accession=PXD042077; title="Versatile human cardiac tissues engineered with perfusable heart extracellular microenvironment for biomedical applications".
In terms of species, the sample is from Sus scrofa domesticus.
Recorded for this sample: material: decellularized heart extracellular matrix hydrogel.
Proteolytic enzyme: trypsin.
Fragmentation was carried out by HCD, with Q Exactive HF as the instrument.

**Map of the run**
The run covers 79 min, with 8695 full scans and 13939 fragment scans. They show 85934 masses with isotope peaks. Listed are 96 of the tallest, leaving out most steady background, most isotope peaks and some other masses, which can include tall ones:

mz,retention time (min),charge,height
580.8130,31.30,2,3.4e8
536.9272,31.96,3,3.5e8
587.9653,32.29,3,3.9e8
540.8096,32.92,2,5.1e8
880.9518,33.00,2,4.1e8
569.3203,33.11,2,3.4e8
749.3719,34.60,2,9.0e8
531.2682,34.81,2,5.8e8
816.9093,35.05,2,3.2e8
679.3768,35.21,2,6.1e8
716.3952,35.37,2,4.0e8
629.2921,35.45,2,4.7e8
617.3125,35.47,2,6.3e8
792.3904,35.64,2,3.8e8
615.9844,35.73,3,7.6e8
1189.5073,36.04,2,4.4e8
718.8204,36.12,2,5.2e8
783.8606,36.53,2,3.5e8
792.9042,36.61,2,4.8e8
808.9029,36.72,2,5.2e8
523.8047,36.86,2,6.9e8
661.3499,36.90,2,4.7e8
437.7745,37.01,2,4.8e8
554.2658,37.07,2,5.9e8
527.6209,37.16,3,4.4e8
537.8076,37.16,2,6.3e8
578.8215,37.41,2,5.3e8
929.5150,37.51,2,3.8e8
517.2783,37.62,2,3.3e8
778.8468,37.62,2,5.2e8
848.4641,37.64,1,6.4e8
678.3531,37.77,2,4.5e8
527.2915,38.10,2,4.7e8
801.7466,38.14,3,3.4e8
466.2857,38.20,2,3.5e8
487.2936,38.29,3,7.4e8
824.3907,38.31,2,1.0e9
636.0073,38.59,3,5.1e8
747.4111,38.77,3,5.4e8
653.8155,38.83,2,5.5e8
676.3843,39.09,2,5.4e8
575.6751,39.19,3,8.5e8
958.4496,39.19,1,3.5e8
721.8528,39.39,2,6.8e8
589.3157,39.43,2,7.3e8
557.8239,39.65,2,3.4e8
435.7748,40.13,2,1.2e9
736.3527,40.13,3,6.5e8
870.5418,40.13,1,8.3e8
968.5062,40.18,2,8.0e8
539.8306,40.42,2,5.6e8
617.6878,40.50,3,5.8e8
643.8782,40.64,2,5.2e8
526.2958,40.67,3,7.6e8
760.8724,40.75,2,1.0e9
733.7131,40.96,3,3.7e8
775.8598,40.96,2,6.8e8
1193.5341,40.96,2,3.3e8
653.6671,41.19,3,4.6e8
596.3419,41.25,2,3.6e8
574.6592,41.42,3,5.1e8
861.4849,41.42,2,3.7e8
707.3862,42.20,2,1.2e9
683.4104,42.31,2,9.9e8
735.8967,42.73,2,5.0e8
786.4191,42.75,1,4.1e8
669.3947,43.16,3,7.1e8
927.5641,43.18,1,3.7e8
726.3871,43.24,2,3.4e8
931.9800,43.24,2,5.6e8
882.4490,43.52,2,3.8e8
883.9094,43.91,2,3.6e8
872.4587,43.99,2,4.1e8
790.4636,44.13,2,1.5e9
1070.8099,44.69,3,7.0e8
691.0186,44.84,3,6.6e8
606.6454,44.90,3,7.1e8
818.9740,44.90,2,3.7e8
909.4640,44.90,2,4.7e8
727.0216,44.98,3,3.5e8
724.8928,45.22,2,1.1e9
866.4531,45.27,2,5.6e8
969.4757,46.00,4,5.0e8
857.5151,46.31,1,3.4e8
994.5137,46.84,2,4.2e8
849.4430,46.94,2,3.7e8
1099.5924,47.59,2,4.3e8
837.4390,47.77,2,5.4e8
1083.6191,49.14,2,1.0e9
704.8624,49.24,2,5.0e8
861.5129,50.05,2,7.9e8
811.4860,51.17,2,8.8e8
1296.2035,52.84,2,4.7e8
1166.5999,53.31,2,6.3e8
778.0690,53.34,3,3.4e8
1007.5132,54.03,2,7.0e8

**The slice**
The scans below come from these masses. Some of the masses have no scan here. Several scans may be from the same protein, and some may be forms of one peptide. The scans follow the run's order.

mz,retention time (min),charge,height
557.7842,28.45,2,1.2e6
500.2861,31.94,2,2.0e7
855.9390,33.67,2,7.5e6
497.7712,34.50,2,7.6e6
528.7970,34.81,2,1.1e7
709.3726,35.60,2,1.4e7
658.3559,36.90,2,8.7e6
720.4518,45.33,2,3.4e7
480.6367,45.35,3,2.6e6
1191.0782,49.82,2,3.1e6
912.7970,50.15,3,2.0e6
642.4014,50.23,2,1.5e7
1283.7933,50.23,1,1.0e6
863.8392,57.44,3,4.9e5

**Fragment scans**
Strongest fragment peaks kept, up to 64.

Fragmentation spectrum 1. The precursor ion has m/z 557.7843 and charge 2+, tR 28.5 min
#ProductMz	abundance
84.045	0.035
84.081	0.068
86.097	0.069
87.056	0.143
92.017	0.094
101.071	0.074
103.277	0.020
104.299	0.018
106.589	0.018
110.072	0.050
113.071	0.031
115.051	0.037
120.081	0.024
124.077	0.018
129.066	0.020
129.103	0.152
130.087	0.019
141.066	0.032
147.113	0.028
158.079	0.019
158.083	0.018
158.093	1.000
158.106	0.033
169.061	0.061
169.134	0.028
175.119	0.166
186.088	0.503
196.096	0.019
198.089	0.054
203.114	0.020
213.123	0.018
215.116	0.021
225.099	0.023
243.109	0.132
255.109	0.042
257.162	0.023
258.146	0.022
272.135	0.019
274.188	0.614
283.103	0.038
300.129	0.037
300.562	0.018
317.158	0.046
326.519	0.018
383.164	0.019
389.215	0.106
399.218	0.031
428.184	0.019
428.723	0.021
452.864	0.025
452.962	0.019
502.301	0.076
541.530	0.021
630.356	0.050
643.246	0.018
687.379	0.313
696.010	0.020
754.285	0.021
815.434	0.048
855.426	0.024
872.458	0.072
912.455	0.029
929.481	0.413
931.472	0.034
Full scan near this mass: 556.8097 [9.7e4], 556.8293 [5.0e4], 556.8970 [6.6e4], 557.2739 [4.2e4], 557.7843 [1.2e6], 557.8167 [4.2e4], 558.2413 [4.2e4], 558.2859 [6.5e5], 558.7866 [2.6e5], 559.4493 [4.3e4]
Peptide candidates:
1. (cam)-GAGGQGQLDVR	medium, 80%
2. another sequence or form	very low, 20%
From: Filamin-C isoform b (A0A480U5F8), if the peptide is right
Interpreted peaks: 84.045: imm Q-NH3, 86.097: imm L/I, 87.056: a1, 101.071: imm Q, 115.051: b1, 129.066: internal-AG, 158.093: a2, 175.119: y1, 186.088: b2, 215.116: a3, 225.099: b3-H2O, 243.109: b3, 257.162: y2-NH3, 272.135: a4, 274.188: y2, 300.129: b4, 389.215: y3, 399.218: y7-H2O(2+), 428.184: b5, 502.301: y4, 630.356: y5, 687.379: y6, 815.434: y7, 855.426: y8-NH3, 872.458: y8, 912.455: y9-NH3, 929.481: y9

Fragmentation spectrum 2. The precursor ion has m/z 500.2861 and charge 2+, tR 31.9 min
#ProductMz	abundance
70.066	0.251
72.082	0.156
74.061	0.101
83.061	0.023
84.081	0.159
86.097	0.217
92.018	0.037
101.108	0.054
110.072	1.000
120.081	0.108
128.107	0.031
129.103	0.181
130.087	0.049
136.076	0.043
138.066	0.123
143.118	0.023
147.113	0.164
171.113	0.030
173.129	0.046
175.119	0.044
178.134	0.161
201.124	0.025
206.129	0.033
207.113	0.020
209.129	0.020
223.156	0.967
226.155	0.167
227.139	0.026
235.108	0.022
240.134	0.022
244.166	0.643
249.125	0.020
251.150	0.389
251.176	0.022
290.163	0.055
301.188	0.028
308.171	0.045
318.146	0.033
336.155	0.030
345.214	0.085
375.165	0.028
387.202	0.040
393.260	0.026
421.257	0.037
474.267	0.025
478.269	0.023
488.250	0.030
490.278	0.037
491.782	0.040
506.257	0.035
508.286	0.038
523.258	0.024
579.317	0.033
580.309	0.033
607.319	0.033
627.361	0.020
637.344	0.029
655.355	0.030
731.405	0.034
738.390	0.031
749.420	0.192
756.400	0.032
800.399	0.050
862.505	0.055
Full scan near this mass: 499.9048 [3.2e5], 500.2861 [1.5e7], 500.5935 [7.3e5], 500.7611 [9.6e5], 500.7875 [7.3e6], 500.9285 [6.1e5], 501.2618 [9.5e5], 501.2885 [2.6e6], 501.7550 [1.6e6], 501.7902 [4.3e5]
Peptide candidates:
1. HIGISFTPK	high, 99%
From: Filamin-C isoform b (A0A480U5F8)
Interpreted peaks: 70.066: imm P, 74.061: imm T, 84.081: imm K-NH3, 86.097: imm L/I, 101.108: imm K, 110.072: imm H, 120.081: imm F, 129.103: y1-H2O, 130.087: y1-NH3, 143.118: internal-IG-CO, 147.113: y1, 171.113: internal-IG, 173.129: internal-IS-CO, 201.124: internal-IS, 207.113: internal-SF-CO, 223.156: a2, 226.155: y2-H2O, 227.139: y2-NH3, 235.108: internal-SF, 244.166: y2, 249.125: internal-FT, 251.150: b2, 290.163: y5(2+), 308.171: b3, 318.146: internal-SFT-H2O, 336.155: internal-SFT, 345.214: y3, 393.260: a4, 421.257: b4, 474.267: y4-H2O, 490.278: b5-H2O, 508.286: b5, 579.317: y5, 627.361: a6, 637.344: b6-H2O, 655.355: b6, 731.405: y7-H2O, 738.390: b7-H2O, 749.420: y7, 756.400: b7, 862.505: y8

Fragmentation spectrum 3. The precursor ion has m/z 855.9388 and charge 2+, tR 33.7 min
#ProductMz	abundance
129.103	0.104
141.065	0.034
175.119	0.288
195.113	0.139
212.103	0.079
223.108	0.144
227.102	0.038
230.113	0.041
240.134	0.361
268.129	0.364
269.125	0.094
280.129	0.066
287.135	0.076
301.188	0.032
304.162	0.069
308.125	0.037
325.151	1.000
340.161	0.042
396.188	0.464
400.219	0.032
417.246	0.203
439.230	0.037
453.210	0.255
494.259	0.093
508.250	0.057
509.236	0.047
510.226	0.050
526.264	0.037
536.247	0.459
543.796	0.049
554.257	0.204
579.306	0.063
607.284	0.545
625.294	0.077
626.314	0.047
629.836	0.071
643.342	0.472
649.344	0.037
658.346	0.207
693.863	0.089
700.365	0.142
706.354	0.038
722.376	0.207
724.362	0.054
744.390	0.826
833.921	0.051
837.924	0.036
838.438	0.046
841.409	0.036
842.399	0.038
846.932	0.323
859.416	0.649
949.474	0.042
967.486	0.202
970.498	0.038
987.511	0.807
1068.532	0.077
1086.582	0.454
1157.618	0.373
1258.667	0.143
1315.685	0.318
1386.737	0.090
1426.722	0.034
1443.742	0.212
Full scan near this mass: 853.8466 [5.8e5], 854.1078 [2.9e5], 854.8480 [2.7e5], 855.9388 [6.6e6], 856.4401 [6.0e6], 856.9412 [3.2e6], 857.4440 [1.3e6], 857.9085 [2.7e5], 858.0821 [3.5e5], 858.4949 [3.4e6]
Peptide candidates: no reliable match

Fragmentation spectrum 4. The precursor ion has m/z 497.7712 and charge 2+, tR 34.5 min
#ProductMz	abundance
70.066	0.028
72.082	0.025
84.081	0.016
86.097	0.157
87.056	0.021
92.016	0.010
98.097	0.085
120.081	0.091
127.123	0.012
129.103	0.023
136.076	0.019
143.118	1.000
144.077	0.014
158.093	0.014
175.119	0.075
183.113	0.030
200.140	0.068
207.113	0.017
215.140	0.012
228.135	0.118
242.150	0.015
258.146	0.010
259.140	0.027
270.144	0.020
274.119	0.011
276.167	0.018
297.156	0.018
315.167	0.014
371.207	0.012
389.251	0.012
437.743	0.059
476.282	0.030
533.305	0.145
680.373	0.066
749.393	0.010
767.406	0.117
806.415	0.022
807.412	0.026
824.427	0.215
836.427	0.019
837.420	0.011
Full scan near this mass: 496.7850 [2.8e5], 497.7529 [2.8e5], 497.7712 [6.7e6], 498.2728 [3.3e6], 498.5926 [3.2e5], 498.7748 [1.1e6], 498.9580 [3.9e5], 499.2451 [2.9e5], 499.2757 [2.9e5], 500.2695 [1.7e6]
Peptide candidates:
1. (cam)-LGSFGSITR	fairly high, 85%
2. another sequence or form	very low, 15%
From: Filamin-C isoform b (A0A480U5F8)
Interpreted peaks: 86.097: imm L/I, 120.081: imm F, 143.118: a1, 158.093: y1-NH3, 175.119: y1, 200.140: a2, 215.140: internal-IT, 228.135: b2, 258.146: internal-GSI, 259.140: y2-NH3, 276.167: y2, 297.156: b3-H2O, 315.167: b3, 389.251: y3, 476.282: y4, 533.305: y5, 680.373: y6, 749.393: y7-H2O, 767.406: y7, 806.415: y8-H2O, 824.427: y8

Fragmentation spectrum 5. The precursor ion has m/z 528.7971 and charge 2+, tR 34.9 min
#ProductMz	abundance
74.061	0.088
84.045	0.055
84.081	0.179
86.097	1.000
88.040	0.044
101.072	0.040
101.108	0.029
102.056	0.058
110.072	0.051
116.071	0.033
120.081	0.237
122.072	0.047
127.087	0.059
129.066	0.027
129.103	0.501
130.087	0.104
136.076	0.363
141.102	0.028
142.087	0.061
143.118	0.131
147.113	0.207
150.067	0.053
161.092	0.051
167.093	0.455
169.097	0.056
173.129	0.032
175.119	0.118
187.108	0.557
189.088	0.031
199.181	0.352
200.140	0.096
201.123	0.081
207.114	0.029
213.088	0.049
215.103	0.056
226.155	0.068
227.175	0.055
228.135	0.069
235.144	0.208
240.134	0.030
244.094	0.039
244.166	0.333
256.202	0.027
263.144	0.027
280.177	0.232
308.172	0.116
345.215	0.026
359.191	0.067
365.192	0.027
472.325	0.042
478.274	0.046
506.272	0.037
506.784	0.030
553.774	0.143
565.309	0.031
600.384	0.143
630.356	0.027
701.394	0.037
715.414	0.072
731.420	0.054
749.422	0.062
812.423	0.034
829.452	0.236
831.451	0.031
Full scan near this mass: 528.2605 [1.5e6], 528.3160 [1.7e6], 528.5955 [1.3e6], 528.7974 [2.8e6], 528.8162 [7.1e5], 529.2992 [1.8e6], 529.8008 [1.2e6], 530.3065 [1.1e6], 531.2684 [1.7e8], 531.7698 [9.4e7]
Compared with scan 2, this peptide measures about 57.02 Da heavier. Recurring here: scan 2's y1, y2, y3 and y7. Moved by the same mass: that scan's b2 to 308.172, b3 to 365.192, b4 to 478.274, b5 to 565.309.
Peptide candidates:
1. (cam)-HIGISFTPK	low, 60%
2. H(cam)IGISFTPK	very low, 10%
3. another sequence or form	very low, 30%
The site of the modification is ambiguous.
From: Filamin-C isoform b (A0A480U5F8), if the peptide is right
Interpreted peaks (best match): 74.061: imm T, 84.081: imm K-NH3, 86.097: imm L/I, 101.108: imm K, 110.072: imm H, 120.081: imm F, 129.103: y1-H2O, 130.087: y1-NH3, 147.113: y1, 167.093: a1, 226.155: y2-H2O, 244.166: y2, 280.177: a2, 308.172: b2, 345.215: y3, 365.192: b3, 478.274: b4, 565.309: b5, 731.420: y7-H2O, 749.422: y7

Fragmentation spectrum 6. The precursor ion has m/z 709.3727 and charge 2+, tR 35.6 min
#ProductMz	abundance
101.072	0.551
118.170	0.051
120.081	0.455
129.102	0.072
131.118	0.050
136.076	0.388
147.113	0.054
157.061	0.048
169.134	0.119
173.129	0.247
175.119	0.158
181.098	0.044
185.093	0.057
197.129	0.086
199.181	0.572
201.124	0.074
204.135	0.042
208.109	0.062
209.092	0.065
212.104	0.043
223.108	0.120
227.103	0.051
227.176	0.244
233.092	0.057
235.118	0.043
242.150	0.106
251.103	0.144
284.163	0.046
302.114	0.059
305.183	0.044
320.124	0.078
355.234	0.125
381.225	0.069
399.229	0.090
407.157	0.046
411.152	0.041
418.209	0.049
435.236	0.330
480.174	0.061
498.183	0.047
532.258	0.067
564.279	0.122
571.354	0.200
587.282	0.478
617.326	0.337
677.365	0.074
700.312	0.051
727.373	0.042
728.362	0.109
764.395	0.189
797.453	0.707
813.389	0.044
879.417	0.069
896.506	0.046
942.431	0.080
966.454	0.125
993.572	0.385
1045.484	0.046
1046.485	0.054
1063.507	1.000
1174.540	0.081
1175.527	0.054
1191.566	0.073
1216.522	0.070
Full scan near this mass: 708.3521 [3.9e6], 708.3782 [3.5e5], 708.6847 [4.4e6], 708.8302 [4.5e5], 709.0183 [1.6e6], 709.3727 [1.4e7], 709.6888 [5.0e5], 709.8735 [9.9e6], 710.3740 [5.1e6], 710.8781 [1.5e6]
Peptide candidates:
1. YSSSPVPEPLVSR	high, 99%
From: SH3 domain-containing protein (A0A8D0TUW5)
Interpreted peaks: 136.076: imm Y, 175.119: y1, 223.108: a2, 233.092: b2-H2O, 251.103: b2, 284.163: internal-SPV, 320.124: b3-H2O, 399.229: y7(2+), 407.157: b4-H2O, 571.354: y5, 797.453: y7, 896.506: y8, 993.572: y9

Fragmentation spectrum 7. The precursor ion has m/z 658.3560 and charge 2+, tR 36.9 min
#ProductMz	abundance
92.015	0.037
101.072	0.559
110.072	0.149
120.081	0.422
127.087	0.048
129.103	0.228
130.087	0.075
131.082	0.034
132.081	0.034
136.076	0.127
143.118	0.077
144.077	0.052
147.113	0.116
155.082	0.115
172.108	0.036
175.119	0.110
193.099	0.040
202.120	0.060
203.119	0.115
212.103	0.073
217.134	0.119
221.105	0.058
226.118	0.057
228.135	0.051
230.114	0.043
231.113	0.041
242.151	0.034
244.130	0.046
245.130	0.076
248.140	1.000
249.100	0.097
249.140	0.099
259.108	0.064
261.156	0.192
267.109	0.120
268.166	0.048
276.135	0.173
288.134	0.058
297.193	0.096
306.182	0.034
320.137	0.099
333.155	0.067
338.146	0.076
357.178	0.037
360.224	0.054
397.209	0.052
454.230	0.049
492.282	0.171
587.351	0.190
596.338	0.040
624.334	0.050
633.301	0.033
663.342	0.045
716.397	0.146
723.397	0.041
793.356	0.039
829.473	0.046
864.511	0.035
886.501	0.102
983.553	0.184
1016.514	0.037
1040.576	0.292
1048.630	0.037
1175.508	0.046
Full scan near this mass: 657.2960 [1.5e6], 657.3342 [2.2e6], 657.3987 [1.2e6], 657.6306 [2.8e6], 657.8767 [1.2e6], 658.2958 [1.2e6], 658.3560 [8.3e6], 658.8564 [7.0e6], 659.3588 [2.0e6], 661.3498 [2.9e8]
Peptide candidates:
1. (cam)-AFGPGLEGGLVNK	medium, 65%
2. another sequence or form	very low, 35%
From: Filamin-C isoform b (A0A480U5F8), if the peptide is right
Interpreted peaks: 101.072: a1, 120.081: imm F, 127.087: internal-GP-CO, 129.103: y1-H2O, 130.087: y1-NH3, 147.113: y1, 155.082: internal-GP, 212.103: internal-GPG, 228.135: internal-GGL, 244.130: y2-NH3, 248.140: a2, 261.156: y2, 268.166: internal-PGL, 276.135: b2, 333.155: b3, 357.178: internal-GLEG, 360.224: y3, 397.209: internal-PGLE, 454.230: internal-PGLEG, 492.282: y10(2+), 587.351: y6, 716.397: y7, 829.473: y8, 886.501: y9, 983.553: y10, 1040.576: y11

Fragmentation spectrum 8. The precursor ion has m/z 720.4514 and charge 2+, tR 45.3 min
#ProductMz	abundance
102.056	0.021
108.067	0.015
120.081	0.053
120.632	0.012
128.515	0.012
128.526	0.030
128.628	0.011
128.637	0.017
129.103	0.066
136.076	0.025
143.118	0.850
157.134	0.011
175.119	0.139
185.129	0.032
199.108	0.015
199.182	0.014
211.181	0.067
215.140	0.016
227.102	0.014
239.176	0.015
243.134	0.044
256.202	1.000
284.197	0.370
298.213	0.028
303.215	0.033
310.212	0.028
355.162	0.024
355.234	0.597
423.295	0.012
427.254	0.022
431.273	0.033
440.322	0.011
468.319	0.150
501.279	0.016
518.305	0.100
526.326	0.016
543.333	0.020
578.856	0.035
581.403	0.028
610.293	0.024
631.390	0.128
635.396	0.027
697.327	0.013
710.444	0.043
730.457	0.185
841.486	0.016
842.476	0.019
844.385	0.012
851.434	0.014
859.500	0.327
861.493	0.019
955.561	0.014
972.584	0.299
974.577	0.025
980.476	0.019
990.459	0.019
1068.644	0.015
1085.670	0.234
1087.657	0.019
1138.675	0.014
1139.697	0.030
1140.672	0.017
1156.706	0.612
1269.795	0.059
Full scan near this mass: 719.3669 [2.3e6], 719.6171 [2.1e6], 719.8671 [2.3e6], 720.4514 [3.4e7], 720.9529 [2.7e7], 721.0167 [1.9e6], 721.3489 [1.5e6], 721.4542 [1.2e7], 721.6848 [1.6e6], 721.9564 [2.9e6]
Peptide candidates:
1. (cam)-LIALLEVLSQKR	fairly high, 90%
From: Filamin-C isoform b (A0A480U5F8)
Interpreted peaks: 102.056: imm E, 143.118: a1, 157.134: internal-IA-CO, 175.119: y1, 185.129: internal-IA, 215.140: internal-LE-CO, 243.134: internal-LE, 256.202: a2, 284.197: b2, 298.213: internal-IAL, 303.215: y2, 355.234: b3, 427.254: internal-ALLE, 431.273: y3, 440.322: a4, 468.319: b4, 501.279: y4-NH3, 518.305: y4, 543.333: y9(2+), 578.856: y10(2+), 581.403: b5, 631.390: y5, 635.396: y11(2+), 710.444: b6, 730.457: y6, 841.486: y7-H2O, 842.476: y7-NH3, 859.500: y7, 955.561: y8-NH3, 972.584: y8, 1068.644: y9-NH3, 1085.670: y9, 1156.706: y10, 1269.795: y11

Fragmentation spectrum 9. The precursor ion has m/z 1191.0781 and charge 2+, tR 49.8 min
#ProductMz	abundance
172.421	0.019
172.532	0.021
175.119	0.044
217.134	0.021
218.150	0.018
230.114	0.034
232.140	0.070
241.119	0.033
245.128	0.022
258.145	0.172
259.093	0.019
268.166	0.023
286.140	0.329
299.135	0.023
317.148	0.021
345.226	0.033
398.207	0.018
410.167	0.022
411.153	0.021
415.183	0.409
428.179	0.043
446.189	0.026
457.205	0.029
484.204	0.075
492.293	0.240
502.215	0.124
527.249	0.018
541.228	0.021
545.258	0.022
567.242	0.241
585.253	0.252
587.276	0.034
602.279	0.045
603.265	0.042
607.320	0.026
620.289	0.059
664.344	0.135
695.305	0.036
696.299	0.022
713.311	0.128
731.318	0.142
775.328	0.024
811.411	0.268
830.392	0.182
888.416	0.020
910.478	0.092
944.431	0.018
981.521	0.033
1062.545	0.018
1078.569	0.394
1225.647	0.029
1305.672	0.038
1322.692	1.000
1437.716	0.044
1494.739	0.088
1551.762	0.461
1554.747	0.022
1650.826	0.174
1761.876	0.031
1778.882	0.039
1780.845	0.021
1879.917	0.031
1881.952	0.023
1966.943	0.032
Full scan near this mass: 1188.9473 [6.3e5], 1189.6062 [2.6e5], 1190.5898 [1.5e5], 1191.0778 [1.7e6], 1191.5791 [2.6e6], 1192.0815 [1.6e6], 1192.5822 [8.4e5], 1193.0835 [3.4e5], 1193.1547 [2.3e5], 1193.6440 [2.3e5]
Peptide candidates:
1. (cam)-VEESTQVGGDPFPAVFGDFLGR	medium, 75%
2. another sequence or form	very low, 25%
From: Filamin-C isoform b (A0A480U5F8), if the peptide is right
Interpreted peaks: 175.119: y1, 217.134: internal-PF-CO, 230.114: internal-TQ, 232.140: y2, 245.128: internal-PF, 258.145: a2, 259.093: internal-EE, 268.166: internal-PAV, 286.140: b2, 299.135: internal-STQ-H2O, 317.148: internal-STQ, 345.226: y3, 415.183: b3, 446.189: internal-ESTQ, 457.205: internal-DPFP, 484.204: b4-H2O, 492.293: y4, 502.215: b4, 585.253: b5-H2O, 603.265: b5, 607.320: y5, 664.344: y6, 713.311: b6-H2O, 731.318: b6, 811.411: y7, 830.392: b7, 910.478: y8, 944.431: b9, 981.521: y9, 1078.569: y10, 1225.647: y11, 1305.672: y12-NH3, 1322.692: y12, 1437.716: y13, 1494.739: y14, 1551.762: y15, 1650.826: y16, 1761.876: y17-NH3, 1778.882: y17

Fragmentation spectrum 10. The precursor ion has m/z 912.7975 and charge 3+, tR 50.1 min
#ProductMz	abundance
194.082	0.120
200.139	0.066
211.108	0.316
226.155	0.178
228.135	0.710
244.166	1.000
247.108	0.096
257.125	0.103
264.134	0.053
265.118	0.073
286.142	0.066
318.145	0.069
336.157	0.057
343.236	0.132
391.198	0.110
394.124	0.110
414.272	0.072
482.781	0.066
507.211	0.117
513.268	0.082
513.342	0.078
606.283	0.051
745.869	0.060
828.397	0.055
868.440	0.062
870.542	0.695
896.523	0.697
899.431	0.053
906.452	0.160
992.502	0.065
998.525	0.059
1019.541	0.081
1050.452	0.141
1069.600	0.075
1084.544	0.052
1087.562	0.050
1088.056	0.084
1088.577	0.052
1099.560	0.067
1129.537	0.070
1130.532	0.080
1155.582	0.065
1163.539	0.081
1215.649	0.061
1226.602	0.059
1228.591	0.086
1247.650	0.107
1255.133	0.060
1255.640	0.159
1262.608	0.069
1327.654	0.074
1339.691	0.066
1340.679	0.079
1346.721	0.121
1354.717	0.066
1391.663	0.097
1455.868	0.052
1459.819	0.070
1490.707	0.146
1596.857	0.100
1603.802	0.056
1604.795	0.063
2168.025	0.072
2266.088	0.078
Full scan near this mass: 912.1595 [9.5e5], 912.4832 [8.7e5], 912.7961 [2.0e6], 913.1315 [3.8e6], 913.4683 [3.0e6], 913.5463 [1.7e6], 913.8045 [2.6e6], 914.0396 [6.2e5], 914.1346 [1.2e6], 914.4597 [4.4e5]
Peptide candidates:
1. VQYTAYEEGVHLVEVLYDDVAVPK	high, 99%
From: Filamin-C isoform b (A0A480U5F8)
Interpreted peaks: 200.139: a2, 211.108: b2-NH3, 226.155: y2-H2O, 228.135: b2, 244.166: y2, 286.142: internal-EGV, 318.145: internal-YTA-H2O, 336.157: internal-YTA, 343.236: y3, 391.198: b3, 394.124: internal-YDD, 414.272: y4, 507.211: internal-LYDD, 513.342: y5, 906.452: y8, 1019.541: y9, 1087.562: y19(2+), 1088.056: y19(2+) 13C, 1247.650: y11, 1255.133: y22(2+), 1255.640: y22(2+) 13C, 1346.721: y12, 1459.819: y13, 1596.857: y14

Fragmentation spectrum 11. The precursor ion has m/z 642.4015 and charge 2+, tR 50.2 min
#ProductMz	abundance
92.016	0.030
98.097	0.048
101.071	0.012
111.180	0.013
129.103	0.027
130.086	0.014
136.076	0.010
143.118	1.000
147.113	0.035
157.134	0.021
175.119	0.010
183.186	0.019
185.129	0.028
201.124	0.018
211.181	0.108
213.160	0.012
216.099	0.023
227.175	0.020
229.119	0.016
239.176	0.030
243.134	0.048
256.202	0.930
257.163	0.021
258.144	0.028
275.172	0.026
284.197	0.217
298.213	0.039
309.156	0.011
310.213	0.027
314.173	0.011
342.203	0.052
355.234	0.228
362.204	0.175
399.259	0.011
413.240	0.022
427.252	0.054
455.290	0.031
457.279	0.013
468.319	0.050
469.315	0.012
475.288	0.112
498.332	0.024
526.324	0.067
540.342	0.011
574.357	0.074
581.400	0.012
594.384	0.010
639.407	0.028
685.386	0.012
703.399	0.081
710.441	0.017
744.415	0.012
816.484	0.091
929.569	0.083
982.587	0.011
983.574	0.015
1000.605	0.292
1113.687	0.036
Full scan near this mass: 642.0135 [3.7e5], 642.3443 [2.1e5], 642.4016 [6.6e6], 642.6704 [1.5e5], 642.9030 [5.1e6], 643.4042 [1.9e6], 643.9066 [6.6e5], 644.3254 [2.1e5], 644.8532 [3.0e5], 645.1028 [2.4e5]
Against scan 8, this peptide measures about 156.10 Da lighter. Shared peaks include that scan's b2, b3, b4, b5 and b6. Moved by the same mass: scan 8's y2 to 147.113 (y1 here), y3 to 275.172 (y2 here), y4 to 362.204 (y3 here), y5 to 475.288 (y4 here), y6 to 574.357 (y5 here).
Peptide candidates:
1. (cam)-LIALLEVLSQK	fairly high, 85%
2. another sequence or form	very low, 15%
From: Filamin-C isoform b (A0A480U5F8)
Interpreted peaks: 101.071: imm Q, 129.103: y1-H2O, 130.086: y1-NH3, 143.118: a1, 147.113: y1, 157.134: internal-IA-CO, 185.129: internal-IA, 201.124: internal-LS, 213.160: internal-VL, 216.099: internal-SQ, 227.175: internal-LL, 229.119: internal-EV, 243.134: internal-LE, 256.202: a2, 257.163: y2-H2O, 258.144: y2-NH3, 275.172: y2, 284.197: b2, 298.213: internal-IAL, 342.203: internal-LEV, 355.234: b3, 362.204: y3, 427.252: internal-ALLE, 455.290: internal-LLEV, 457.279: y4-H2O, 468.319: b4, 475.288: y4, 574.357: y5, 581.400: b5, 685.386: y6-H2O, 703.399: y6, 710.441: b6, 816.484: y7, 929.569: y8, 982.587: y9-H2O, 983.574: y9-NH3, 1000.605: y9, 1113.687: y10

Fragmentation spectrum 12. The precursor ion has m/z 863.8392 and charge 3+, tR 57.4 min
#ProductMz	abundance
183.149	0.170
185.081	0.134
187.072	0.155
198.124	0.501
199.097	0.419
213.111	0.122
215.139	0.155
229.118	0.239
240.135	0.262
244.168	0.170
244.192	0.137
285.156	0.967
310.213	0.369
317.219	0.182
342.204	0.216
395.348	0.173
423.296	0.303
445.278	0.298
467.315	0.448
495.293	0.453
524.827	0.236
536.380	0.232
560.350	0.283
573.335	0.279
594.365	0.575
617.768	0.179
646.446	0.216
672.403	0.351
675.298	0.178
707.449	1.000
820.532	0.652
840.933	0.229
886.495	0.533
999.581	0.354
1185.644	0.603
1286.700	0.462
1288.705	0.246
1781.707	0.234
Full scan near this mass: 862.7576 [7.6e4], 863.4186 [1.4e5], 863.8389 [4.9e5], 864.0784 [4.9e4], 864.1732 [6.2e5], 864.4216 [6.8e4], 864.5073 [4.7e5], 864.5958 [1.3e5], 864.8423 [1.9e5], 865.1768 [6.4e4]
Peptide candidates:
1. (cam)-LNPLVLLLDAALTGELDVVQQAVK	medium, 70%
2. another sequence or form	very low, 30%
From: SH3 domain-containing protein (A0A8D0TUW5), if the peptide is right
Interpreted peaks: 187.072: internal-DA, 215.139: internal-LT, 229.118: internal-LD, 285.156: b2, 310.213: internal-PLV, 317.219: y3, 342.204: internal-LLD, 423.296: internal-PLVL, 445.278: y4, 495.293: b4, 536.380: internal-PLVLL, 573.335: y5, 594.365: b5, 672.403: y6, 707.449: b6, 820.532: b7, 886.495: y8, 999.581: y9, 1185.644: y11, 1286.700: y12

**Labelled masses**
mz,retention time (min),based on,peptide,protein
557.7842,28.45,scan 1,(cam)-GAGGQGQLDVR (uncertain),"Filamin-C isoform b (A0A480U5F8), if the peptide is right"
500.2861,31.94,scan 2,HIGISFTPK,Filamin-C isoform b (A0A480U5F8)
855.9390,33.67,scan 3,not assigned,-
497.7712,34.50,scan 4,(cam)-LGSFGSITR,Filamin-C isoform b (A0A480U5F8)
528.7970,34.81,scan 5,(cam)-HIGISFTPK (uncertain),"Filamin-C isoform b (A0A480U5F8), if the peptide is right"
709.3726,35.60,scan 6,YSSSPVPEPLVSR,SH3 domain-containing protein (A0A8D0TUW5)
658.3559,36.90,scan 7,(cam)-AFGPGLEGGLVNK (uncertain),"Filamin-C isoform b (A0A480U5F8), if the peptide is right"
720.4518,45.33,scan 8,(cam)-LIALLEVLSQKR,Filamin-C isoform b (A0A480U5F8)
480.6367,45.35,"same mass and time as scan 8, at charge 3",(cam)-LIALLEVLSQKR,Filamin-C isoform b (A0A480U5F8)
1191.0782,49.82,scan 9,(cam)-VEESTQVGGDPFPAVFGDFLGR (uncertain),"Filamin-C isoform b (A0A480U5F8), if the peptide is right"
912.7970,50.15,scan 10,VQYTAYEEGVHLVEVLYDDVAVPK,Filamin-C isoform b (A0A480U5F8)
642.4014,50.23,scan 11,(cam)-LIALLEVLSQK,Filamin-C isoform b (A0A480U5F8)
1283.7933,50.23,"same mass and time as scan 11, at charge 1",(cam)-LIALLEVLSQK,Filamin-C isoform b (A0A480U5F8)
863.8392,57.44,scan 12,(cam)-LNPLVLLLDAALTGELDVVQQAVK (uncertain),"SH3 domain-containing protein (A0A8D0TUW5), if the peptide is right"

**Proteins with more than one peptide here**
- Scans 2, 4, 8, 10 and 11: 5 peptides of Filamin-C isoform b (A0A480U5F8). These scans cover residues 71-82, 1315-1338, 1968-1976 and 2199-2207 of its 2693 residues. Scans 1, 5, 7 and 9 may belong here too.